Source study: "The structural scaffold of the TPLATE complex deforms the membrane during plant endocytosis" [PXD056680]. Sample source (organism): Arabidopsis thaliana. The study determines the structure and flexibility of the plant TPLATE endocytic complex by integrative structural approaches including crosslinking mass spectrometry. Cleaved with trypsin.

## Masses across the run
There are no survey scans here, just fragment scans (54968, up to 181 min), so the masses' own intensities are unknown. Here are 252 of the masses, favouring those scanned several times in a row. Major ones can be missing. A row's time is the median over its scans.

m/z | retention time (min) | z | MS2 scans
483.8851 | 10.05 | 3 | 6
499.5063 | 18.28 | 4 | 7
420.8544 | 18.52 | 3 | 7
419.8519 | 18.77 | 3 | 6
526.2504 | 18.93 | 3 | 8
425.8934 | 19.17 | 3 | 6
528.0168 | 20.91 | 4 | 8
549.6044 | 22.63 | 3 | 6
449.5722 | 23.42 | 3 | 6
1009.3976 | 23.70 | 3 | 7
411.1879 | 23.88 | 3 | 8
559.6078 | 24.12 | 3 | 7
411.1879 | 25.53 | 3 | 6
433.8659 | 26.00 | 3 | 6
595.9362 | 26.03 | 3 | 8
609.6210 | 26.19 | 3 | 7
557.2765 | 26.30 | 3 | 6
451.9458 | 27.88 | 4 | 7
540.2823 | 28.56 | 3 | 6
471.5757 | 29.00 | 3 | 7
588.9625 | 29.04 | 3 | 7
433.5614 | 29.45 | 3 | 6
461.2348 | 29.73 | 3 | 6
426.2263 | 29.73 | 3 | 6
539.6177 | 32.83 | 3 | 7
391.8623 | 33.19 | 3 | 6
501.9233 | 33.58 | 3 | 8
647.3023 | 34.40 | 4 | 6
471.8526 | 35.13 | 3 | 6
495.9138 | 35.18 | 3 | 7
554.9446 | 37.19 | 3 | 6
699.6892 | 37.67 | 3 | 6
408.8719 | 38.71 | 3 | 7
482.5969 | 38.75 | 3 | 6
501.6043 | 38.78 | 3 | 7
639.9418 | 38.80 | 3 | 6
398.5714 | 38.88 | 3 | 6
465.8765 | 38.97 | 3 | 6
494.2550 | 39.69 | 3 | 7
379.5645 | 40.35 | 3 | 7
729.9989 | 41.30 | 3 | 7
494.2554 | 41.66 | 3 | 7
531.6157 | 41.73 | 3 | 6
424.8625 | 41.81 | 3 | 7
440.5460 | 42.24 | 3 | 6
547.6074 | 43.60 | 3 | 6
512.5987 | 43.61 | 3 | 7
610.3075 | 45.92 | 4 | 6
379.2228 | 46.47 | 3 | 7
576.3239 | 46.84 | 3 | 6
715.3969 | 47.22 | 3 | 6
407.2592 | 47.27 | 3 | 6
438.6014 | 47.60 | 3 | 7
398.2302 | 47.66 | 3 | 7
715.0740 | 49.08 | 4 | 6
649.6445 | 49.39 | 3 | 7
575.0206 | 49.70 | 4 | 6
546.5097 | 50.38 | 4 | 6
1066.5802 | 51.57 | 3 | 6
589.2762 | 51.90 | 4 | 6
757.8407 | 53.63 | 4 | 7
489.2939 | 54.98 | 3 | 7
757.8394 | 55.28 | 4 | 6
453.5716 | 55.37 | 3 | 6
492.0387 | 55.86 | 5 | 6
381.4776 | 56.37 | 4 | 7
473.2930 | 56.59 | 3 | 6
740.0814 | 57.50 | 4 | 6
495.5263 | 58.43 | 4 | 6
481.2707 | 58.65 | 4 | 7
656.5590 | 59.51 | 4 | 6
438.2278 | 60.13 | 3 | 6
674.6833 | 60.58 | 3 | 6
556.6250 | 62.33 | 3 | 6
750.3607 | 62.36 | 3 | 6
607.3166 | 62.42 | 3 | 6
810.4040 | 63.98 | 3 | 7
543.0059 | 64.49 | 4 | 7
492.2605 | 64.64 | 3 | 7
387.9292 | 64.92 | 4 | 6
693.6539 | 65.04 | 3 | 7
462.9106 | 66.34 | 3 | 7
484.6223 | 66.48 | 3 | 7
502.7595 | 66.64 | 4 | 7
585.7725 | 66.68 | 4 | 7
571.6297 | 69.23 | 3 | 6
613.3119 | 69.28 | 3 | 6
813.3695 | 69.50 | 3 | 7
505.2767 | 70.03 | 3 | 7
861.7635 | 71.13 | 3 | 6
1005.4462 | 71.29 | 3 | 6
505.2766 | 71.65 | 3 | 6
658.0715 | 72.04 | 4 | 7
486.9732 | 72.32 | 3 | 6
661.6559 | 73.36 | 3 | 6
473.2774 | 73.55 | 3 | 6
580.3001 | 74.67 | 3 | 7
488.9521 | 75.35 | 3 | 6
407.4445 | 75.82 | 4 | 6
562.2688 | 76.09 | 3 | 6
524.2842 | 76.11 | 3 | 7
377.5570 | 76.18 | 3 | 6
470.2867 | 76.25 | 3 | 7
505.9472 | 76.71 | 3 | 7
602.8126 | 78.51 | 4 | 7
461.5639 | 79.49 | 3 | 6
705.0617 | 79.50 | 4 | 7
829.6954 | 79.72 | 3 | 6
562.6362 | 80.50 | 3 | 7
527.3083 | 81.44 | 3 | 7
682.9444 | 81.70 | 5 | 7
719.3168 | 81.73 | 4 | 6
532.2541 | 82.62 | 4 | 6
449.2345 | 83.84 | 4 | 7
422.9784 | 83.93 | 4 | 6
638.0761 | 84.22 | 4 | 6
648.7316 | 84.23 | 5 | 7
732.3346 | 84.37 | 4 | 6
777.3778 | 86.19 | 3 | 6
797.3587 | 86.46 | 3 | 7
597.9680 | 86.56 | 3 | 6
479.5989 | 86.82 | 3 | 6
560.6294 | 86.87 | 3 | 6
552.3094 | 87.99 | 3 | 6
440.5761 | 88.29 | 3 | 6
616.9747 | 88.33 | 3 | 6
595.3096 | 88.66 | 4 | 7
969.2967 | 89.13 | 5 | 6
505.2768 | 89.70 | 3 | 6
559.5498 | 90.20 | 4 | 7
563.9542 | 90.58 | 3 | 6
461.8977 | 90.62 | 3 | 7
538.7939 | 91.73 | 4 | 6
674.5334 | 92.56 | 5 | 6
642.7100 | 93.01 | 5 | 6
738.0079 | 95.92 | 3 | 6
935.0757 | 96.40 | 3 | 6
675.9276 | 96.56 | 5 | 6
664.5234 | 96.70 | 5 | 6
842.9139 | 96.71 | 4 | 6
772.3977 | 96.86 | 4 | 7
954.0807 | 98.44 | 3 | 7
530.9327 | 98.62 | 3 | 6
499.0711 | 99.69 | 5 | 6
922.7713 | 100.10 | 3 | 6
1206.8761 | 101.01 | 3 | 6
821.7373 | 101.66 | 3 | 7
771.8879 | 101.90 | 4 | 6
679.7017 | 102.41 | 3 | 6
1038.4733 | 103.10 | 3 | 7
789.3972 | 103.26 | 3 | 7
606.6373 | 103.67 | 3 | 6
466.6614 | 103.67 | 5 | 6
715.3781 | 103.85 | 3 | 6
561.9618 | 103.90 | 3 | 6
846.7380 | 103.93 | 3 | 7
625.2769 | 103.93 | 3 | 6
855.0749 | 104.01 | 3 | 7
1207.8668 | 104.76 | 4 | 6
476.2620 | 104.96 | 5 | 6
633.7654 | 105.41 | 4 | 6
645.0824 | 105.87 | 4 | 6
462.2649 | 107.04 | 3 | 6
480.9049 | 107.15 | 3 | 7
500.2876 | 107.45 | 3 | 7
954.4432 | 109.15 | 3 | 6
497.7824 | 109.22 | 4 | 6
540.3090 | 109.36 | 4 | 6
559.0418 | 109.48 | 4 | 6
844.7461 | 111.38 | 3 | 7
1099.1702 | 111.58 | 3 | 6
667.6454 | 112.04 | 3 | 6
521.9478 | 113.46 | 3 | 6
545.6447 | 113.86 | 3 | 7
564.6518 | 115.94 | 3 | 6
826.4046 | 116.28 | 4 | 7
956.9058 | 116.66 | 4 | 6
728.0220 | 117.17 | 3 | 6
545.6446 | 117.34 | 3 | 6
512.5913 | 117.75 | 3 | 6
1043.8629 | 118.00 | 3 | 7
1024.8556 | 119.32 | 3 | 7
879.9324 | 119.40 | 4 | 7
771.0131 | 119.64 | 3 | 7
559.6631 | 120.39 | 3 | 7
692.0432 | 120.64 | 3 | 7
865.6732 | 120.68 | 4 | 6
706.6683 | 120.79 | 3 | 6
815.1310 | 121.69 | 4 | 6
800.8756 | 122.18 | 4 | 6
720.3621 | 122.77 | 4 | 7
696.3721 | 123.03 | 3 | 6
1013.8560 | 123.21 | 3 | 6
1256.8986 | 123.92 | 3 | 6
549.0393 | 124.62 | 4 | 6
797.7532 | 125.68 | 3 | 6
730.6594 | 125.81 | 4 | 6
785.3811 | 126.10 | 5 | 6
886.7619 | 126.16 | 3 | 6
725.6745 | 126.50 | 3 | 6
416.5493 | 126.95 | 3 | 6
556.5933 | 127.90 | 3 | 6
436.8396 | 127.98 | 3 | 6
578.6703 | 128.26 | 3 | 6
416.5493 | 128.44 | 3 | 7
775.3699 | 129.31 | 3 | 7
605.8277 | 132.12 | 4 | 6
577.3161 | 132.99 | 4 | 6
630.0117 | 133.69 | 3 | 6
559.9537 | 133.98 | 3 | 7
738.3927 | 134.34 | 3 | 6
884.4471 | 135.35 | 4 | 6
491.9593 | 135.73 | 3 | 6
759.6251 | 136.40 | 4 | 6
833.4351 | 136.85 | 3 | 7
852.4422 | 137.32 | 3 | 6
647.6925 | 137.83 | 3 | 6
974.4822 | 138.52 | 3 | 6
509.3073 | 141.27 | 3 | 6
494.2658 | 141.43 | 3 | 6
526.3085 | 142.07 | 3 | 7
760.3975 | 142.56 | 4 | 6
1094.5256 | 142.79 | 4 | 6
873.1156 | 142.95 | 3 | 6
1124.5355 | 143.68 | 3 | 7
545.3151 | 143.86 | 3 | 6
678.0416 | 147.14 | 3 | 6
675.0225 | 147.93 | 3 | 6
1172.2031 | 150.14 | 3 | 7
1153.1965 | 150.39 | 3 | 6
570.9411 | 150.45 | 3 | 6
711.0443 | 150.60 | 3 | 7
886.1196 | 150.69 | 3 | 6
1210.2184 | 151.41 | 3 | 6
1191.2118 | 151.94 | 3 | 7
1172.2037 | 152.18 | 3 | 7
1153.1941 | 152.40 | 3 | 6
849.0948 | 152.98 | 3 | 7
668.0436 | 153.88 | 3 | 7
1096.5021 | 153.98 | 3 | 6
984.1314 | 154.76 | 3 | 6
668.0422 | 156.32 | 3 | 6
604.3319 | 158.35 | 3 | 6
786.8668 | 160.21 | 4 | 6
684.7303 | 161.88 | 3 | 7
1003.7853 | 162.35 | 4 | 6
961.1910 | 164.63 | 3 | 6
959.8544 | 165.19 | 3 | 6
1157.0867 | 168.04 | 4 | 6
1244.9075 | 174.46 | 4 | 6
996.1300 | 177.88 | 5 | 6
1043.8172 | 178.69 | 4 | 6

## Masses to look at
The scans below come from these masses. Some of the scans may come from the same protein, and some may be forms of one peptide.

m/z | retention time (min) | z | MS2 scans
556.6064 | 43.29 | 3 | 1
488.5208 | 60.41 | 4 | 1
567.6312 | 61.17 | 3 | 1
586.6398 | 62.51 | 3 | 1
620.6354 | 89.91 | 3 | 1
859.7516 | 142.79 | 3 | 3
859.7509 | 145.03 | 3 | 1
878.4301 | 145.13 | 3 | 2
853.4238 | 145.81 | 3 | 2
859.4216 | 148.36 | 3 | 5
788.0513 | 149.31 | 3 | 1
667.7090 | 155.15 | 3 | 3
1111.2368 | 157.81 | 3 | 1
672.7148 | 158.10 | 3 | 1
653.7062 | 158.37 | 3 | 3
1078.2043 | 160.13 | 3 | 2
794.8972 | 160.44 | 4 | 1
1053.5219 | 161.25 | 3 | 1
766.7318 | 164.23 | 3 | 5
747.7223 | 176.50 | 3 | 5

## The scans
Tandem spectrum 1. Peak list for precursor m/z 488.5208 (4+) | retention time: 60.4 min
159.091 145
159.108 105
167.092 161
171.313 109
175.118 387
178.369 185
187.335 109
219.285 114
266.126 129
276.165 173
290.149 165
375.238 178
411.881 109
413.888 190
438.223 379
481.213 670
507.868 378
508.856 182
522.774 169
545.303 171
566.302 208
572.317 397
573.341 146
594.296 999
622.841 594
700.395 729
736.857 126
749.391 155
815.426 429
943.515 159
Peptide: HQSQIITSLKDPDISIR
Posterior probability: 99%
From: AP-2 complex subunit alpha-1 (ALPHA-ADR, Q8LPL6) (or a close relative)
Fragment assignments: 175.12 [y1]; 266.13 [b2]; 375.24 [y3]; 481.21 [b4]; 566.30 [a5]; 572.32 [y10²⁺]; 594.30 [b5]; 622.84 [y11²⁺]; 700.40 [y6]; 815.43 [y7]; 943.52 [y8]

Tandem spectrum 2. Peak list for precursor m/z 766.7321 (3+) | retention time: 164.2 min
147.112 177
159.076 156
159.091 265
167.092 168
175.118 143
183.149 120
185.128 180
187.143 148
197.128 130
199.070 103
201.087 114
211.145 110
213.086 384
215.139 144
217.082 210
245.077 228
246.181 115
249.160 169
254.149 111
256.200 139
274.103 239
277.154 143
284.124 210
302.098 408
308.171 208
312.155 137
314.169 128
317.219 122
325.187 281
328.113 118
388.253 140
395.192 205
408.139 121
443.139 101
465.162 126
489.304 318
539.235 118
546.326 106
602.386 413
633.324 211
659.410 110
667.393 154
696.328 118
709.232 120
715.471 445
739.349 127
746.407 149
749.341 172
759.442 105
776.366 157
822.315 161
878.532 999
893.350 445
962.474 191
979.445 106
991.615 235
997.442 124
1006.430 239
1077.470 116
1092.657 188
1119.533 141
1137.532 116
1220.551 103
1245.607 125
Peptide: (cam)-DEYDELALAETIYIITAAVK
Posterior probability: 50%
Could also be: DE(cam)YDELALAETIYIITAAVK, probability 10%; DEYDE(cam)LALAETIYIITAAVK, probability 5%; something else, probability 35%
From: Coatomer subunit zeta (AT9943_LOCUS1327, A0A7G2DVM6), if the peptide is right
Fragment assignments for the leading candidate: 147.11 [y1]; 185.13 [internal LA]; 187.14 [internal TI-CO]; 197.13 [internal TI-H2O]; 201.09 [internal AE]; 215.14 [internal TI]; 217.08 [internal DE-CO]; 245.08 [internal DE]; 246.18 [y2]; 249.16 [internal IY-CO]; 274.10 [a2]; 277.15 [internal IY]; 302.10 [b2]; 314.17 [internal ELA]; 317.22 [y3]; 388.25 [y4]; 408.14 [internal EYD]; 465.16 [b3]; 489.30 [y5]; 602.39 [y6]; 709.23 [b5]; 715.47 [y7]; 822.32 [b6]; 878.53 [y8]; 893.35 [b7]; 991.62 [y9]; 1006.43 [b8]; 1077.47 [b9]; 1092.66 [y10]

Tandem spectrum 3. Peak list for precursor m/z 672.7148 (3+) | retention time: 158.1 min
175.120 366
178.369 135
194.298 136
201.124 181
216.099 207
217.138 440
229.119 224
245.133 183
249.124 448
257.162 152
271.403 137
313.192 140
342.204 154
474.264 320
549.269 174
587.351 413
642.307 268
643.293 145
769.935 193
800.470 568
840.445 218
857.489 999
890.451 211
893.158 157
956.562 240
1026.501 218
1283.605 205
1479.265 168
Peptide: MILAVLFANSVGNVLIE(cam)R
Posterior probability: 40%
Could also be: something else, probability 60%
From: Coatomer subunit zeta (AT9943_LOCUS1327, A0A7G2DVM6), if the peptide is right
Fragment assignments: 175.12 [y1]; 217.14 [a2]; 245.13 [b2]; 474.26 [y3]; 587.35 [y4]; 800.47 [y6]; 840.45 [y7-NH3]; 857.49 [y7]; 956.56 [y8]

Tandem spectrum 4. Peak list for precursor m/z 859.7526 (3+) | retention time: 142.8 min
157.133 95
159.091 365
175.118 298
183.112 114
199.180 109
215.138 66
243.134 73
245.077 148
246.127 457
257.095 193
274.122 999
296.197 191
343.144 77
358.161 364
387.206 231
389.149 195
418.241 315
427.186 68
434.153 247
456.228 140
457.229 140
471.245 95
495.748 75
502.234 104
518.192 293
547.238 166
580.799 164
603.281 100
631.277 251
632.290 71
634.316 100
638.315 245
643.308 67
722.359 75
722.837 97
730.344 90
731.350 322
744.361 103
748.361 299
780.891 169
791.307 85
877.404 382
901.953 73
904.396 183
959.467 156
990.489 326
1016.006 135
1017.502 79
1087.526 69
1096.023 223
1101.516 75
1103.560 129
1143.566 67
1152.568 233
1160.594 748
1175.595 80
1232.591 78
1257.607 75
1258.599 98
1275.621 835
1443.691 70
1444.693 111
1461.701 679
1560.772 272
Peptide: IC(cam)LC(cam)LDEIVWN(deam)GLLENTDKDR
Posterior probability: 99%
From: Coatomer subunit zeta (AT9943_LOCUS1327, A0A7G2DVM6)
Fragment assignments: 159.09 [immonium W]; 175.12 [y1]; 215.14 [internal EI-CO]; 243.13 [internal EI]; 245.08 [internal DE]; 246.13 [a2]; 274.12 [b2]; 358.16 [internal LDE]; 387.21 [b3]; 389.15 [internal C(cam)LD]; 418.24 [y3]; 434.15 [internal C(cam)LC(cam)]; 457.23 [internal DEIV]; 471.25 [internal LDEI]; 495.75 [y8²⁺]; 502.23 [internal LC(cam)LD]; 518.19 [internal C(cam)LDE]; 547.24 [b4]; 580.80 [y10²⁺]; 634.32 [y5]; 638.32 [y11²⁺]; 722.84 [y12-NH3²⁺]; 730.34 [y6-H2O]; 731.35 [y12²⁺]; 748.36 [y6]; 780.89 [y13²⁺]; 877.40 [y7]; 901.95 [y15²⁺]; 904.40 [b7]; 959.47 [y16²⁺]; 990.49 [y8]; 1016.01 [y17²⁺]; 1096.02 [y18²⁺]; 1143.57 [y10-NH3]; 1152.57 [y19²⁺]; 1160.59 [y10]; 1232.59 [y20²⁺]; 1257.61 [y11-H2O]; 1258.60 [y11-NH3]; 1275.62 [y11]; 1443.69 [y12-H2O]; 1444.69 [y12-H2O 13C]; 1461.70 [y12]; 1560.77 [y13]

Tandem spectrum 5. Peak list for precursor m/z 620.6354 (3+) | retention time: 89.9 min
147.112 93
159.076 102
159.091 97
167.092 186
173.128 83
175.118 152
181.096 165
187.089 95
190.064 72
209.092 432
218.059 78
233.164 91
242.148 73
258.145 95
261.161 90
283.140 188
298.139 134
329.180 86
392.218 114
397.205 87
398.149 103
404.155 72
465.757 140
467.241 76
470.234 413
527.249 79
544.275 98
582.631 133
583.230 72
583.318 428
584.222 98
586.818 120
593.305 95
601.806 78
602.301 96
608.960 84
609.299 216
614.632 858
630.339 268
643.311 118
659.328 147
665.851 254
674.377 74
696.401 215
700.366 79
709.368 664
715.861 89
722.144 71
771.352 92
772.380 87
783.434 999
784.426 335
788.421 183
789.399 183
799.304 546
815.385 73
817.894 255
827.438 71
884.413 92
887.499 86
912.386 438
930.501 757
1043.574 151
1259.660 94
Peptide: QPGC(cam)SASELFSILH(cam)EK
Posterior probability: 75%
Could also be: something else, probability 25%
From: AP-2 complex subunit alpha-1 (ALPHA-ADR, Q8LPL6) (or a close relative), if the peptide is right
Fragment assignments: 147.11 [y1]; 159.08 [internal SA]; 190.06 [internal GC(cam)-CO]; 209.09 [b2-NH3]; 218.06 [internal GC(cam)]; 233.16 [internal LF-CO]; 258.15 [y2-H2O]; 261.16 [internal LF]; 283.14 [b3]; 392.22 [y6²⁺]; 465.76 [y7²⁺]; 470.23 [y3]; 583.23 [b6-H2O]; 583.32 [y4]; 586.82 [y9²⁺]; 614.63 [p-H2O³⁺]; 630.34 [y10²⁺]; 665.85 [y11²⁺]; 696.40 [y5]; 700.37 [y12-H2O²⁺]; 709.37 [y12²⁺]; 783.43 [y6]; 799.30 [b8-H2O]; 817.89 [y14²⁺]; 912.39 [b9-H2O]; 930.50 [y7]; 1259.66 [y10]

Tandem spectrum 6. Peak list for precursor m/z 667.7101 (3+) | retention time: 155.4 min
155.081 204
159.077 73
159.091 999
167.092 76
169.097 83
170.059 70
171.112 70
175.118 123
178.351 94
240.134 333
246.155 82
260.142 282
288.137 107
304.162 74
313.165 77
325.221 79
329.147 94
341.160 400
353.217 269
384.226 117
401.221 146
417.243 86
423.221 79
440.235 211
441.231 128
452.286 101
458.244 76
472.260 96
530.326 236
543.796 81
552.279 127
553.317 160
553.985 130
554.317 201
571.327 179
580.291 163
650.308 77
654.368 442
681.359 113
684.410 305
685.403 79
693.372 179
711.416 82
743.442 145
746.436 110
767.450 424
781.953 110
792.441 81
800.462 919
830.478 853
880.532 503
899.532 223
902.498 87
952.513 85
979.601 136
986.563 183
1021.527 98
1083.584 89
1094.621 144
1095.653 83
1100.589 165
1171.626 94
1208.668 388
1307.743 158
Peptide: (ac)-MILAVLFANSVGNVLIER
Posterior probability: 99%
From: Coatomer subunit zeta (AT9943_LOCUS1327, A0A7G2DVM6)
Fragment assignments: 175.12 [y1]; 304.16 [y2]; 417.24 [y3]; 530.33 [y4]; 743.44 [y6]; 792.44 [y15-H2O²⁺]; 800.46 [y7]; 830.48 [b7]; 899.53 [y8]; 986.56 [y9]; 1083.58 [y10-NH3]; 1100.59 [y10]; 1171.63 [y11]

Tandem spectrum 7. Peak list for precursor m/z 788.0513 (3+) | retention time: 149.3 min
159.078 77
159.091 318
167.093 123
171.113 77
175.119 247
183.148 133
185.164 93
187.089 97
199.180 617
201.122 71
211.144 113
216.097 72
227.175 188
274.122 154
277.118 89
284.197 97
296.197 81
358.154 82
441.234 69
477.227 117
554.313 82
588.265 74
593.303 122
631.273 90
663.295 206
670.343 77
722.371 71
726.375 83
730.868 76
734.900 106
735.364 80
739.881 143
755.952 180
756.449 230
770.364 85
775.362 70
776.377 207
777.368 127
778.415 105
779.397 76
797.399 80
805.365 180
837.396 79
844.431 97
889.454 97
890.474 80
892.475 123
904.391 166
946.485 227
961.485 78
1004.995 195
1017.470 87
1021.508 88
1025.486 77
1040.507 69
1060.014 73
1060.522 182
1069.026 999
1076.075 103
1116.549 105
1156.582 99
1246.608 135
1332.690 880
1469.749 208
Compared with scan 4, the neutral mass is about 215.10 Da lighter. Recurring here: that scan's b2 and b7. Shifted by that mass: that scan's y11 to 1060.52 (y9 here), y12 to 1246.61 (y10 here).
Peptide: IC(cam)LC(cam)LDEIVWNGLLE(cam)NTDK
Posterior probability: 70%
Could also be: something else, probability 30%
From: Coatomer subunit zeta (AT9943_LOCUS1327, A0A7G2DVM6), if the peptide is right
Fragment assignments: 159.09 [immonium W]; 274.12 [b2]; 284.20 [internal GLL]; 477.23 [y4]; 663.30 [y5]; 775.36 [b6]; 776.38 [y6]; 889.45 [y7]; 904.39 [b7]; 946.49 [y8]; 1017.47 [b8]; 1060.52 [y9]; 1116.55 [b9]; 1246.61 [y10]

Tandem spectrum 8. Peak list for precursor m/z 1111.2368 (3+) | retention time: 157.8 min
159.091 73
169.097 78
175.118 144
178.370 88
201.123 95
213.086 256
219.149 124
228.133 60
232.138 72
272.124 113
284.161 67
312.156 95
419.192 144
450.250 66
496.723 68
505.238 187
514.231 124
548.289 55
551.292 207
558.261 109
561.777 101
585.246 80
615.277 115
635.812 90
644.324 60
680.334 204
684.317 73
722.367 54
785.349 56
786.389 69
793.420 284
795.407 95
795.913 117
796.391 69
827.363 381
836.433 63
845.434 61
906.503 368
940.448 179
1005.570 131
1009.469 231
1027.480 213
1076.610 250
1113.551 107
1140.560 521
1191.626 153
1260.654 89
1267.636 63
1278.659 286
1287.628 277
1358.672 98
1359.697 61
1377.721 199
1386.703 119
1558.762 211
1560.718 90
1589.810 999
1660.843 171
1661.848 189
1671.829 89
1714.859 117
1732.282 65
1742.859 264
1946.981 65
Peptide: RASENGPDLSIFVGDLAPDVSDAVLLETFAGR
Posterior probability: 99%
From: Polyadenylate-binding protein RBP47A (RBP47A, F4I3B3)
Fragment assignments: 169.10 [internal AP]; 175.12 [y1]; 201.12 [internal LS]; 213.09 [internal PD]; 232.14 [y2]; 272.12 [internal VGD]; 312.16 [internal PDV]; 419.19 [internal FVGD]; 450.25 [y4]; 505.24 [b10-H2O²⁺]; 551.29 [y5]; 558.26 [b5]; 561.78 [b11-H2O²⁺]; 585.25 [internal PDVSDA]; 615.28 [b6]; 635.81 [b12-NH3²⁺]; 644.32 [b12²⁺]; 680.33 [y6]; 722.37 [b14²⁺]; 793.42 [y7]; 795.41 [y15²⁺]; 795.91 [y15²⁺ 13C]; 827.36 [b8]; 836.43 [b16²⁺]; 906.50 [y8]; 940.45 [b9]; 1005.57 [y9]; 1009.47 [b10-H2O]; 1027.48 [b10]; 1076.61 [y10]; 1140.56 [b11]; 1191.63 [y11]; 1260.65 [y12-H2O]; 1278.66 [y12]; 1287.63 [b12]; 1377.72 [y13]; 1386.70 [b13]; 1558.76 [b15]; 1589.81 [y15]; 1660.84 [y16]; 1661.85 [y16 13C]; 1671.83 [b16]; 1742.86 [b17]

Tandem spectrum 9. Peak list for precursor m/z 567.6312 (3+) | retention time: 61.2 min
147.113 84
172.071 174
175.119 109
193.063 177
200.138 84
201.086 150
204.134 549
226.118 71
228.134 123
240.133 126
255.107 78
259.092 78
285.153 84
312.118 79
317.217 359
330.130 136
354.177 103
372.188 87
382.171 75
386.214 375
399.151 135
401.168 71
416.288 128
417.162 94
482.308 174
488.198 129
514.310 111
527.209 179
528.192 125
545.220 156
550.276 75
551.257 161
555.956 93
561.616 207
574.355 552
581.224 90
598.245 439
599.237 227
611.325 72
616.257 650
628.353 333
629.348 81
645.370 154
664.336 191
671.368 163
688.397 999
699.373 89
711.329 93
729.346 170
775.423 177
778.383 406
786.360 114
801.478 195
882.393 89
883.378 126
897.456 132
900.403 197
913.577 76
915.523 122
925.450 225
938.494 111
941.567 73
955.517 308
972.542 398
Peptide: QSAEEAIGNLNGTVIGK
Posterior probability: 99%
From: Polyadenylate-binding protein RBP47A (RBP47A, F4I3B3)
Fragment assignments: 147.11 [y1]; 172.07 [internal GN]; 200.14 [internal NL-CO]; 201.09 [internal AE]; 204.13 [y2]; 228.13 [internal NL]; 259.09 [internal EE]; 285.15 [internal IGN]; 312.12 [internal AEE-H2O]; 317.22 [y3]; 330.13 [internal AEE]; 372.19 [internal NGTV]; 399.15 [b4-NH3]; 401.17 [internal AEEA]; 416.29 [y4]; 417.16 [internal SAEE]; 527.21 [b5-H2O]; 528.19 [b5-NH3]; 545.22 [b5]; 574.36 [y6]; 598.25 [b6-H2O]; 616.26 [b6]; 671.37 [y7-NH3]; 688.40 [y7]; 711.33 [b7-H2O]; 729.35 [b7]; 786.36 [b8]; 801.48 [y8]; 882.39 [b9-H2O]; 883.38 [b9-NH3]; 900.40 [b9]; 915.52 [y9]; 955.52 [y10-NH3]; 972.54 [y10]

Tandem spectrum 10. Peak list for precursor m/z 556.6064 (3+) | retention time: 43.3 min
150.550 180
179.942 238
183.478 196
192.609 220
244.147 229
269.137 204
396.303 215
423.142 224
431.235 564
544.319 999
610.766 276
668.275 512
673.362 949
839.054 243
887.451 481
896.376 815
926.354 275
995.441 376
Peptide: KYESC(cam)IDVEIQQR
Posterior probability: 99%
From: AP-2 complex subunit alpha-1 (ALPHA-ADR, Q8LPL6) (or a close relative)
Fragment assignments: 431.24 [y3]; 544.32 [y4]; 668.28 [b5]; 673.36 [y5]; 887.45 [y7]; 896.38 [b7]; 995.44 [b8]

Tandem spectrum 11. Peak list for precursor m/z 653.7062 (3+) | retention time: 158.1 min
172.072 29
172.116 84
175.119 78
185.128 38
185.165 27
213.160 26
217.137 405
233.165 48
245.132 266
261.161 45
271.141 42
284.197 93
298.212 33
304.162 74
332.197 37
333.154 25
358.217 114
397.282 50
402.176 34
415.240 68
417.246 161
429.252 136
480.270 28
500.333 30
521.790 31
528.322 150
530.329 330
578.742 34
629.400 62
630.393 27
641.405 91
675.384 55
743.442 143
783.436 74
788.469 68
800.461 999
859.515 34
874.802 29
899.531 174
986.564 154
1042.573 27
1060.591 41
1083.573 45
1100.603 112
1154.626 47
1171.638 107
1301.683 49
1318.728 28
Relative to scan 6, the neutral mass is about 42.01 Da lighter. Recurring here: scan 6's y3, y4, y6, y7, y8, y9, y10 and y11. Moved by the same mass: that scan's b7 to 788.47.
Peptide: MILAVLFANSVGNVLIER
Posterior probability: 99%
From: Coatomer subunit zeta (AT9943_LOCUS1327, A0A7G2DVM6)
Fragment assignments: 172.07 [internal GN]; 175.12 [y1]; 185.13 [internal LA]; 185.17 [internal VL-CO]; 213.16 [internal VL]; 217.14 [a2]; 233.17 [internal LF-CO]; 245.13 [b2]; 261.16 [internal LF]; 271.14 [internal VGN]; 284.20 [internal LAV]; 298.21 [internal ILA]; 304.16 [y2]; 332.20 [internal LFA]; 333.15 [internal FAN]; 358.22 [b3]; 397.28 [internal ILAV]; 417.25 [y3]; 429.25 [b4]; 528.32 [b5]; 530.33 [y4]; 629.40 [y5]; 641.41 [b6]; 743.44 [y6]; 783.44 [y7-NH3]; 788.47 [b7]; 800.46 [y7]; 859.52 [b8]; 899.53 [y8]; 986.56 [y9]; 1042.57 [b10-H2O]; 1060.59 [b10]; 1083.57 [y10-NH3]; 1100.60 [y10]; 1154.63 [y11-NH3]; 1171.64 [y11]; 1301.68 [y12-NH3]

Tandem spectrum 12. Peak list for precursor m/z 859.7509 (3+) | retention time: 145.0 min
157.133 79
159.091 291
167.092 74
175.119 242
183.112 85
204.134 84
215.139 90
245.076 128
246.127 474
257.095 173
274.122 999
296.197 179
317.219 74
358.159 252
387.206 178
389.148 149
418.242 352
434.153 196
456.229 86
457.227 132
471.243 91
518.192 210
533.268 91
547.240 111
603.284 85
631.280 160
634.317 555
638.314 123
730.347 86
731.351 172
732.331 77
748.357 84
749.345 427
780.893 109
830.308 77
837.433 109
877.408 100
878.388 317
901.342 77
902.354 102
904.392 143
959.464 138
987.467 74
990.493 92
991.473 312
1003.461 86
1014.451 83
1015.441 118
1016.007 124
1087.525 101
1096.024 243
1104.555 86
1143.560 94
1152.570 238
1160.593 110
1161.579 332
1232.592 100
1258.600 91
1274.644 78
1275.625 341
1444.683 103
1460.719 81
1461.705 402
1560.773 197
Same precursor as scan 4, but 2 min later. A modification may sit on another residue here, which would move the fragments between the two sites. The peaks in common include scan 4's y12²⁺, y13, y13²⁺, y16²⁺, y17²⁺, y18²⁺, y19²⁺ and y20²⁺.
Peptide: IC(cam)LC(cam)LDEIVWNGLLEN(deam)TDKDR
Posterior probability: 99%
From: Coatomer subunit zeta (AT9943_LOCUS1327, A0A7G2DVM6)
Fragment assignments: 159.09 [immonium W]; 175.12 [y1]; 245.08 [internal DE]; 246.13 [a2]; 274.12 [b2]; 358.16 [internal LDE]; 387.21 [b3]; 389.15 [internal C(cam)LD]; 418.24 [y3]; 434.15 [internal C(cam)LC(cam)]; 471.24 [internal LDEI]; 518.19 [internal C(cam)LDE]; 533.27 [y4]; 547.24 [b4]; 634.32 [y5]; 638.31 [y11²⁺]; 731.35 [y12²⁺]; 749.35 [y6]; 780.89 [y13²⁺]; 837.43 [y14²⁺]; 878.39 [y7]; 904.39 [b7]; 959.46 [y16²⁺]; 991.47 [y8]; 1016.01 [y17²⁺]; 1087.53 [y9-NH3]; 1096.02 [y18²⁺]; 1104.56 [y9]; 1143.56 [y10-H2O]; 1152.57 [y19²⁺]; 1161.58 [y10]; 1232.59 [y20²⁺]; 1258.60 [y11-NH3]; 1275.63 [y11]; 1444.68 [y12-NH3]; 1461.71 [y12]; 1560.77 [y13]

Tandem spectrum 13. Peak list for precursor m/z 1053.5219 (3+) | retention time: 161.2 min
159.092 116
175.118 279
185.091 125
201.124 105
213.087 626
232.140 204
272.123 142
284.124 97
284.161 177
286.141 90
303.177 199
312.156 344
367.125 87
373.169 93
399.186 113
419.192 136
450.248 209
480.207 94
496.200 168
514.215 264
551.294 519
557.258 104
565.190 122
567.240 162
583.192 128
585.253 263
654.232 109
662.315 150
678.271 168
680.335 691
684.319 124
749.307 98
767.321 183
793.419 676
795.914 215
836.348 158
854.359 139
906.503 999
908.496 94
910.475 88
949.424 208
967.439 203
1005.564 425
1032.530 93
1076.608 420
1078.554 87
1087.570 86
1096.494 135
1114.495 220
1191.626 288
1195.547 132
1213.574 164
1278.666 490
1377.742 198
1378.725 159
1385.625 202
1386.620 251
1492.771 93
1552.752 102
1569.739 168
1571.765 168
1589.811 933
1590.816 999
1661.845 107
Compared with scan 8, this peptide measures about 173.14 Da lighter. Shared peaks include that scan's y7, y8, y9, y10, y11, y12, y13 and y15. Moved by the same mass: scan 8's b8 to 654.23 (b7 here), b9 to 767.32 (b8 here), b12 to 1114.50 (b11 here), b13 to 1213.57 (b12 here), b15 to 1385.63 (b14 here).
Peptide: ASEN(-nh3)GPDLSIFVGDLAPDVSDAVLLETFAGR
Posterior probability: 70%
Could also be: something else, probability 30%
From: Polyadenylate-binding protein RBP47A (RBP47A, F4I3B3), if the peptide is right
Fragment assignments: 175.12 [y1]; 185.09 [internal PD-CO]; 201.12 [internal LS]; 213.09 [internal PD]; 232.14 [y2]; 272.12 [internal VGD]; 284.12 [internal APD]; 286.14 [internal GDL]; 303.18 [y3]; 312.16 [internal PDV]; 367.13 [b4-H2O]; 373.17 [internal VSDA]; 399.19 [internal PDVS]; 419.19 [internal FVGD]; 450.25 [y4]; 514.22 [internal PDVSD]; 551.29 [y5]; 585.25 [internal PDVSDA]; 654.23 [b7]; 662.32 [y6-H2O]; 680.34 [y6]; 749.31 [b8-H2O]; 767.32 [b8]; 793.42 [y7]; 836.35 [b9-H2O]; 854.36 [b9]; 906.50 [y8]; 949.42 [b10-H2O]; 967.44 [b10]; 1005.56 [y9]; 1076.61 [y10]; 1087.57 [y21-H2O²⁺]; 1096.49 [b11-H2O]; 1114.50 [b11]; 1191.63 [y11]; 1195.55 [b12-H2O]; 1213.57 [b12]; 1278.67 [y12]; 1377.74 [y13]; 1378.73 [y27-H2O²⁺]; 1385.63 [b14]; 1386.62 [b14 13C]; 1492.77 [y14]; 1569.74 [b16]; 1589.81 [y15]; 1590.82 [y15 13C]

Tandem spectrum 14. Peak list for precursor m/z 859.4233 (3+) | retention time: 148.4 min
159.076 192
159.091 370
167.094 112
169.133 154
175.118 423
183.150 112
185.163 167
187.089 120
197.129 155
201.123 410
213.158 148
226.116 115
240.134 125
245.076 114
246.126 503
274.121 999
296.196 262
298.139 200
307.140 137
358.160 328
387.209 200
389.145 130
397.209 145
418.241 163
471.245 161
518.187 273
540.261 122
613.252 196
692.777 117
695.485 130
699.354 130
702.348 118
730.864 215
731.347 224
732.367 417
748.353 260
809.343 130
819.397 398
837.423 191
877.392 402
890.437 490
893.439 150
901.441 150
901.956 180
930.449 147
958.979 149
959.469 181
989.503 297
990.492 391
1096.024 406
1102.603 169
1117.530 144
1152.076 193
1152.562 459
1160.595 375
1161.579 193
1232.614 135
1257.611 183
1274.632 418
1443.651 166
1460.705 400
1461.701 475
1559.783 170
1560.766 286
Relative to scan 12, this peptide measures about 0.98 Da lighter. Shared peaks include that scan's b2, b3, y1 and y3. Shifted by that mass: that scan's y6 to 748.35, y7 to 877.39, y8 to 990.49, y10 to 1160.60, y11 to 1274.63.
Peptide: IC(cam)LC(cam)LDEIVWNGLLENTDKDR
Posterior probability: 99%
From: Coatomer subunit zeta (AT9943_LOCUS1327, A0A7G2DVM6)
Fragment assignments: 159.09 [immonium W]; 175.12 [y1]; 246.13 [a2]; 274.12 [b2]; 358.16 [internal LDE]; 387.21 [b3]; 418.24 [y3]; 471.25 [internal LDEI]; 730.86 [y12²⁺]; 748.35 [y6]; 877.39 [y7]; 901.44 [y15²⁺]; 958.98 [y16²⁺]; 990.49 [y8]; 1152.08 [y19²⁺]; 1160.60 [y10]; 1257.61 [y11-NH3]; 1274.63 [y11]; 1460.71 [y12]; 1461.70 [y12 13C]; 1559.78 [y13]

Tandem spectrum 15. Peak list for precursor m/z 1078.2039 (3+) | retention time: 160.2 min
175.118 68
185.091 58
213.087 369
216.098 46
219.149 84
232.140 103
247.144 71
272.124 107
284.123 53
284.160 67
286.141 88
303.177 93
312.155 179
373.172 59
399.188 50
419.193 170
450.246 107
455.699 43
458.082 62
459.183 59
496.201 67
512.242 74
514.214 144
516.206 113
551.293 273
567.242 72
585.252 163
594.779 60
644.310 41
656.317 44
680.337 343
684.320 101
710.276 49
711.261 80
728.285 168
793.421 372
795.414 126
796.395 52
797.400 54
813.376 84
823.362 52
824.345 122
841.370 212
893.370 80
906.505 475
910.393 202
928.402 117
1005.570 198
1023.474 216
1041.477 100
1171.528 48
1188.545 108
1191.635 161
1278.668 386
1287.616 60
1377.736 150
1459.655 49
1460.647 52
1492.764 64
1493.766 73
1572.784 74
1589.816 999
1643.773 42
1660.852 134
Peptide: ASE(cam)NGPDLSIFVGDLAPDVSDAVLLETFAGR
Posterior probability: 25%
Could also be: (cam)-ASENGPDLSIFVGDLAPDVSDAVLLETFAGR, probability 15%; something else, probability 60%
From: Polyadenylate-binding protein RBP47A (RBP47A, F4I3B3), if the peptide is right
Fragment assignments for the leading candidate: 175.12 [y1]; 185.09 [internal PD-CO]; 213.09 [internal PD]; 219.15 [internal FV-CO]; 232.14 [y2]; 247.14 [internal FV]; 272.12 [internal VGD]; 284.12 [internal APD]; 286.14 [internal GDL]; 303.18 [y3]; 312.16 [internal PDV]; 373.17 [internal VSDA]; 399.19 [internal PDVS]; 419.19 [internal FVGD]; 450.25 [y4]; 459.18 [b4]; 514.21 [internal PDVSD]; 516.21 [b5]; 551.29 [y5]; 585.25 [internal PDVSDA]; 680.34 [y6]; 710.28 [b7-H2O]; 711.26 [b7-NH3]; 728.29 [b7]; 793.42 [y7]; 795.41 [y15²⁺]; 813.38 [a8]; 823.36 [b8-H2O]; 824.35 [b8-NH3]; 841.37 [b8]; 906.51 [y8]; 910.39 [b9-H2O]; 928.40 [b9]; 1005.57 [y9]; 1023.47 [b10-H2O]; 1041.48 [b10]; 1171.53 [b11-NH3]; 1188.55 [b11]; 1191.64 [y11]; 1278.67 [y12]; 1287.62 [b12]; 1377.74 [y13]; 1459.66 [b14]; 1460.65 [b14 13C]; 1492.76 [y14]; 1493.77 [y14 13C]; 1589.82 [y15]; 1643.77 [b16]; 1660.85 [y16]

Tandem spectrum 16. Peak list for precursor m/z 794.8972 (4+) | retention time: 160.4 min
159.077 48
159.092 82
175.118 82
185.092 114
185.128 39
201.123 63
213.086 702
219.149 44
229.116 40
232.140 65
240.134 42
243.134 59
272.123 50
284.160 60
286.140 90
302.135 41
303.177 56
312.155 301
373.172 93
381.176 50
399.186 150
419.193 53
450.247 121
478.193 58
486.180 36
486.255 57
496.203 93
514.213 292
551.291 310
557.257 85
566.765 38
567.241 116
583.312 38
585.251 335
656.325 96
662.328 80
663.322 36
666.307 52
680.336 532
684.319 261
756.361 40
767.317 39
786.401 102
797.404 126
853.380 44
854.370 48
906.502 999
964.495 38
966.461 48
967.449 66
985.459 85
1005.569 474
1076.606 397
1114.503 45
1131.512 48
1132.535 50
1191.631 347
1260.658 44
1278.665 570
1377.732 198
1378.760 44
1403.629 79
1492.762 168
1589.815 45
Compared with scan 8, this peptide measures about 155.13 Da lighter. Recurring here: scan 8's y6, y8, y9, y10, y11, y12, y13 and y15. Shifted by that mass: that scan's b15 to 1403.63 (b14 here).
Peptide: ASEN(deam)GPDLSIFVGDLAPDVSDAVLLETFAGR
Posterior probability: 85%
Could also be: something else, probability 15%
From: Polyadenylate-binding protein RBP47A (RBP47A, F4I3B3)
Fragment assignments: 159.08 [b2]; 175.12 [y1]; 185.09 [internal PD-CO]; 185.13 [internal LA]; 201.12 [internal LS]; 213.09 [internal PD]; 229.12 [internal DL]; 232.14 [y2]; 243.13 [internal LE]; 272.12 [internal VGD]; 286.14 [internal GDL]; 302.14 [internal DVS]; 303.18 [y3]; 312.16 [internal PDV]; 373.17 [internal VSDA]; 399.19 [internal PDVS]; 419.19 [internal FVGD]; 450.25 [y4]; 514.21 [internal PDVSD]; 551.29 [y5]; 585.25 [internal PDVSDA]; 662.33 [y6-H2O]; 680.34 [y6]; 767.32 [b8-H2O]; 786.40 [y15-H2O²⁺]; 906.50 [y8]; 964.50 [y19-H2O²⁺]; 1005.57 [y9]; 1076.61 [y10]; 1114.50 [b11-H2O]; 1191.63 [y11]; 1260.66 [y12-H2O]; 1278.67 [y12]; 1377.73 [y13]; 1403.63 [b14]; 1492.76 [y14]; 1589.82 [y15]

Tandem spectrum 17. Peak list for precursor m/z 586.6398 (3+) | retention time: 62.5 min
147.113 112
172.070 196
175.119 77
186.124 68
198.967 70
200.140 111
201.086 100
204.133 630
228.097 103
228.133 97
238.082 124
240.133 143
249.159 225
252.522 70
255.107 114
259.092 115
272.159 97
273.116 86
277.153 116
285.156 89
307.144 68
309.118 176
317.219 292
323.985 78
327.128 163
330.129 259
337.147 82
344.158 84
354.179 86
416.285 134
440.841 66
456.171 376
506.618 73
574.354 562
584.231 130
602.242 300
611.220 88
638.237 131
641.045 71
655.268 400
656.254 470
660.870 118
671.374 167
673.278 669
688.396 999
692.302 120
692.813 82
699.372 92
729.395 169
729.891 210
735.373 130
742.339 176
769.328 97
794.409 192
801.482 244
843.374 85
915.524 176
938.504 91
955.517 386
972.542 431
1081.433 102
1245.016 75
Relative to scan 9, the neutral mass is about 57.03 Da heavier. Shared peaks include that scan's y2, y3, y4, y6, y7, y8, y9 and y10. Moved by the same mass: that scan's b5 to 602.24, b6 to 673.28, b8 to 843.37.
Peptide: (cam)-QSAEEAIGNLNGTVIGK
Posterior probability: 65%
Could also be: something else, probability 35%
From: Polyadenylate-binding protein RBP47A (RBP47A, F4I3B3), if the peptide is right
Fragment assignments: 147.11 [y1]; 172.07 [internal GN]; 186.12 [y2-H2O]; 200.14 [internal NL-CO]; 201.09 [internal AE]; 204.13 [y2]; 228.13 [internal NL]; 255.11 [b2-H2O]; 259.09 [internal EE]; 273.12 [b2]; 285.16 [internal IGN]; 317.22 [y3]; 327.13 [b3-NH3]; 330.13 [internal AEE]; 344.16 [b3]; 416.29 [y4]; 456.17 [b4-NH3]; 574.35 [y6]; 584.23 [b5-H2O]; 602.24 [b5]; 655.27 [b6-H2O]; 656.25 [b6-NH3]; 671.37 [y7-NH3]; 673.28 [b6]; 688.40 [y7]; 699.37 [y14-NH3²⁺]; 769.33 [b7-NH3]; 801.48 [y8]; 843.37 [b8]; 915.52 [y9]; 955.52 [y10-NH3]; 972.54 [y10]

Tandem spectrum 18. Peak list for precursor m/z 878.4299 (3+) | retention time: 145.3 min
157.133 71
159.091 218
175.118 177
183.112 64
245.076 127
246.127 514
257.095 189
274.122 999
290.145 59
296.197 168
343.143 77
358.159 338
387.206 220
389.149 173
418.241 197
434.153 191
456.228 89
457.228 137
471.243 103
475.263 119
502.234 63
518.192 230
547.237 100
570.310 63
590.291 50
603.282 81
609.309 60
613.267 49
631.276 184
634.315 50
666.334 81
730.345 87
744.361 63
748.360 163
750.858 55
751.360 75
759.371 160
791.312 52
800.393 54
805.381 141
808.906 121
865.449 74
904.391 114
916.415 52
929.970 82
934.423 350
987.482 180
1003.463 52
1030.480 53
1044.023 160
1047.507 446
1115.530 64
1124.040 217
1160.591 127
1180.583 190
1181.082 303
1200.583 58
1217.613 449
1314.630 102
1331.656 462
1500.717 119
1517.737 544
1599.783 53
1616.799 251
Against scan 14, the neutral mass is about 57.02 Da heavier. Shared peaks include scan 14's b2, b3, y1, y3 and y6. Shifted by that mass: that scan's y7 to 934.42, y8 to 1047.51, y10 to 1217.61, y11 to 1331.66, y12 to 1517.74.
Peptide: IC(cam)LC(cam)LDEIVWNGLLE(cam)NTDKDR
Posterior probability: 60%
Could also be: IC(cam)LC(cam)LDEIVWNGLLENTD(cam)KDR, probability 10%; something else, probability 30%
From: Coatomer subunit zeta (AT9943_LOCUS1327, A0A7G2DVM6), if the peptide is right
Fragment assignments for the leading candidate: 159.09 [immonium W]; 175.12 [y1]; 245.08 [internal DE]; 246.13 [a2]; 274.12 [b2]; 290.15 [y2]; 358.16 [internal LDE]; 387.21 [b3]; 389.15 [internal C(cam)LD]; 418.24 [y3]; 434.15 [internal C(cam)LC(cam)]; 457.23 [internal DEIV]; 471.24 [internal LDEI]; 502.23 [internal LC(cam)LD]; 518.19 [internal C(cam)LDE]; 547.24 [b4]; 609.31 [y10²⁺]; 634.32 [y5]; 666.33 [y11²⁺]; 730.35 [y6-H2O]; 748.36 [y6]; 750.86 [y12-NH3²⁺]; 751.36 [y12-NH3²⁺ 13C]; 759.37 [y12²⁺]; 800.39 [y13-NH3²⁺]; 808.91 [y13²⁺]; 865.45 [y14²⁺]; 904.39 [b7]; 916.42 [y7-H2O]; 929.97 [y15²⁺]; 934.42 [y7]; 987.48 [y16²⁺]; 1030.48 [y8-NH3]; 1044.02 [y17²⁺]; 1047.51 [y8]; 1115.53 [y18-NH3²⁺]; 1124.04 [y18²⁺]; 1160.59 [y9]; 1180.58 [y19²⁺]; 1181.08 [y19²⁺ 13C]; 1200.58 [y10-NH3]; 1217.61 [y10]; 1314.63 [y11-NH3]; 1331.66 [y11]; 1500.72 [y12-NH3]; 1517.74 [y12]; 1599.78 [y13-NH3]; 1616.80 [y13]

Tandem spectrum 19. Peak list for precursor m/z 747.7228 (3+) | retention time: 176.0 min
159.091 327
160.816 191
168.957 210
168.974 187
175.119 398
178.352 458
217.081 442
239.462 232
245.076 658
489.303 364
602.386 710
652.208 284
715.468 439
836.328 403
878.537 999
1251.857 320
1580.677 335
Peptide: DEYDELALAETIYIITAAVK
Posterior probability: 90%
From: Coatomer subunit zeta (AT9943_LOCUS1327, A0A7G2DVM6)
Fragment assignments: 217.08 [a2]; 245.08 [b2]; 489.30 [y5]; 602.39 [y6]; 652.21 [b5]; 715.47 [y7]; 836.33 [b7]; 878.54 [y8]

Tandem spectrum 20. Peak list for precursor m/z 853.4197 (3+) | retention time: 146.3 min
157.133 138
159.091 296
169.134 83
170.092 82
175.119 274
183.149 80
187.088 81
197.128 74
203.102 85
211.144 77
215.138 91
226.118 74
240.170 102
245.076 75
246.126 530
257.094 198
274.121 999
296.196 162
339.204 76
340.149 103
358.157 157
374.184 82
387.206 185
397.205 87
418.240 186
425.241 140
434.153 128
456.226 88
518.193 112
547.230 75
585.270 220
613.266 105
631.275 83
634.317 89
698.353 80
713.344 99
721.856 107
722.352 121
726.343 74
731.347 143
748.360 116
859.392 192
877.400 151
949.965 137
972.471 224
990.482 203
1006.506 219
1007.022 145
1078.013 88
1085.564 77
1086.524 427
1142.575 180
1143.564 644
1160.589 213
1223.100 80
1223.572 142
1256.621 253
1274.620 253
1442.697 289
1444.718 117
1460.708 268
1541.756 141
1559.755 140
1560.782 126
Peptide: not identified

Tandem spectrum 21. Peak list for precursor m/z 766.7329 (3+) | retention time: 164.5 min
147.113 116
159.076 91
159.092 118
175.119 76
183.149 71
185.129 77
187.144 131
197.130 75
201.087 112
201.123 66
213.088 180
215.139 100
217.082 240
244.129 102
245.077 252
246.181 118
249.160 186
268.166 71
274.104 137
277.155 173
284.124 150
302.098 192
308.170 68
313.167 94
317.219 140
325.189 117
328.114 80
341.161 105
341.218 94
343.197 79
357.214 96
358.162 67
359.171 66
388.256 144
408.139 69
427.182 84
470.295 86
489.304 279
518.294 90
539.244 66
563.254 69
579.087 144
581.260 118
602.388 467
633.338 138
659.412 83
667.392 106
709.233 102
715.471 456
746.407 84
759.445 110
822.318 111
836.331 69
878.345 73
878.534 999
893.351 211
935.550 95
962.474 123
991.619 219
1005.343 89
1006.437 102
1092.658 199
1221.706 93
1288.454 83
Peptide: DEYDE(cam)LALAETIYIITAAVK
Posterior probability: 40%
Could also be: DEYD(cam)ELALAETIYIITAAVK, probability 15%; (cam)-DEYDELALAETIYIITAAVK, probability 10%; something else, probability 35%
From: Coatomer subunit zeta (AT9943_LOCUS1327, A0A7G2DVM6), if the peptide is right
Fragment assignments for the leading candidate: 147.11 [y1]; 185.13 [internal LA]; 187.14 [internal TI-CO]; 197.13 [internal TI-H2O]; 201.09 [internal AE]; 215.14 [internal TI]; 217.08 [a2]; 244.13 [internal TAA]; 245.08 [b2]; 246.18 [y2]; 249.16 [internal IY-CO]; 274.10 [internal DE(cam)-CO]; 277.16 [internal IY]; 302.10 [internal DE(cam)]; 317.22 [y3]; 343.20 [internal TAAV]; 357.21 [internal ITAA]; 388.26 [y4]; 408.14 [b3]; 489.30 [y5]; 602.39 [y6]; 709.23 [b5]; 715.47 [y7]; 822.32 [b6]; 878.53 [y8]; 893.35 [b7]; 991.62 [y9]; 1006.44 [b8]; 1092.66 [y10]; 1221.71 [y11]

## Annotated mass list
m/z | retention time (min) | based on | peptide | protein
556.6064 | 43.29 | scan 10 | KYESC(cam)IDVEIQQR | ALPHA-ADR (or a close relative)
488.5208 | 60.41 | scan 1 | HQSQIITSLKDPDISIR | ALPHA-ADR (or a close relative)
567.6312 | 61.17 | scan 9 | QSAEEAIGNLNGTVIGK | RBP47A
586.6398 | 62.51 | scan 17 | (cam)-QSAEEAIGNLNGTVIGK (uncertain) | RBP47A, if the peptide is right
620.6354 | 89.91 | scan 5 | QPGC(cam)SASELFSILH(cam)EK (uncertain) | ALPHA-ADR (or a close relative), if the peptide is right
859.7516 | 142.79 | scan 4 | IC(cam)LC(cam)LDEIVWN(deam)GLLENTDKDR | Coatomer subunit zeta (A0A7G2DVM6)
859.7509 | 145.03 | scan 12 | IC(cam)LC(cam)LDEIVWNGLLEN(deam)TDKDR | Coatomer subunit zeta (A0A7G2DVM6)
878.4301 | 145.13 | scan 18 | IC(cam)LC(cam)LDEIVWNGLLE(cam)NTDKDR (uncertain) | Coatomer subunit zeta (A0A7G2DVM6), if the peptide is right
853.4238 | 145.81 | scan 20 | unassigned | -
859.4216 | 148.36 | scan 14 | IC(cam)LC(cam)LDEIVWNGLLENTDKDR | Coatomer subunit zeta (A0A7G2DVM6)
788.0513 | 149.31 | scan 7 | IC(cam)LC(cam)LDEIVWNGLLE(cam)NTDK (uncertain) | Coatomer subunit zeta (A0A7G2DVM6), if the peptide is right
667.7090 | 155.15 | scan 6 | (ac)-MILAVLFANSVGNVLIER | Coatomer subunit zeta (A0A7G2DVM6)
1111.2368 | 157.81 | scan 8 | RASENGPDLSIFVGDLAPDVSDAVLLETFAGR | RBP47A
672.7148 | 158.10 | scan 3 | MILAVLFANSVGNVLIE(cam)R (only a guess) | Coatomer subunit zeta (A0A7G2DVM6), if the peptide is right
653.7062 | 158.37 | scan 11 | MILAVLFANSVGNVLIER | Coatomer subunit zeta (A0A7G2DVM6)
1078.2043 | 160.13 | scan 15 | ASE(cam)NGPDLSIFVGDLAPDVSDAVLLETFAGR (only a guess) | RBP47A, if the peptide is right
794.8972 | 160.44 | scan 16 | ASEN(deam)GPDLSIFVGDLAPDVSDAVLLETFAGR | RBP47A
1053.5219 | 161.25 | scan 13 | ASEN(-nh3)GPDLSIFVGDLAPDVSDAVLLETFAGR (uncertain) | RBP47A, if the peptide is right
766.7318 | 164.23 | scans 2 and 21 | (cam)-DEYDELALAETIYIITAAVK (uncertain) | Coatomer subunit zeta (A0A7G2DVM6), if the peptide is right
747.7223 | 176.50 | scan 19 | DEYDELALAETIYIITAAVK | Coatomer subunit zeta (A0A7G2DVM6)

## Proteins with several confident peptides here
- Scans 1 and 10: 2 peptides of AP-2 complex subunit alpha-1 (ALPHA-ADR, Q8LPL6). These scans cover residues 359-375 and 558-570 of its 1012 residues. Each could also come from a close relative. Scan 5 may belong here too.
- Scans 4, 6, 11, 12, 14 and 19: 3 peptides of Coatomer subunit zeta (AT9943_LOCUS1327, A0A7G2DVM6). These scans cover residues 40-57, 115-134 and 153-173 of its 186 residues. Scans 2, 3, 7, 18 and 21 may belong here too.
- Scans 8, 9 and 16: 3 peptides of Polyadenylate-binding protein RBP47A (RBP47A, F4I3B3). These scans cover residues 205-236 and 373-389 of its 445 residues. Scans 13, 15 and 17 may belong here too.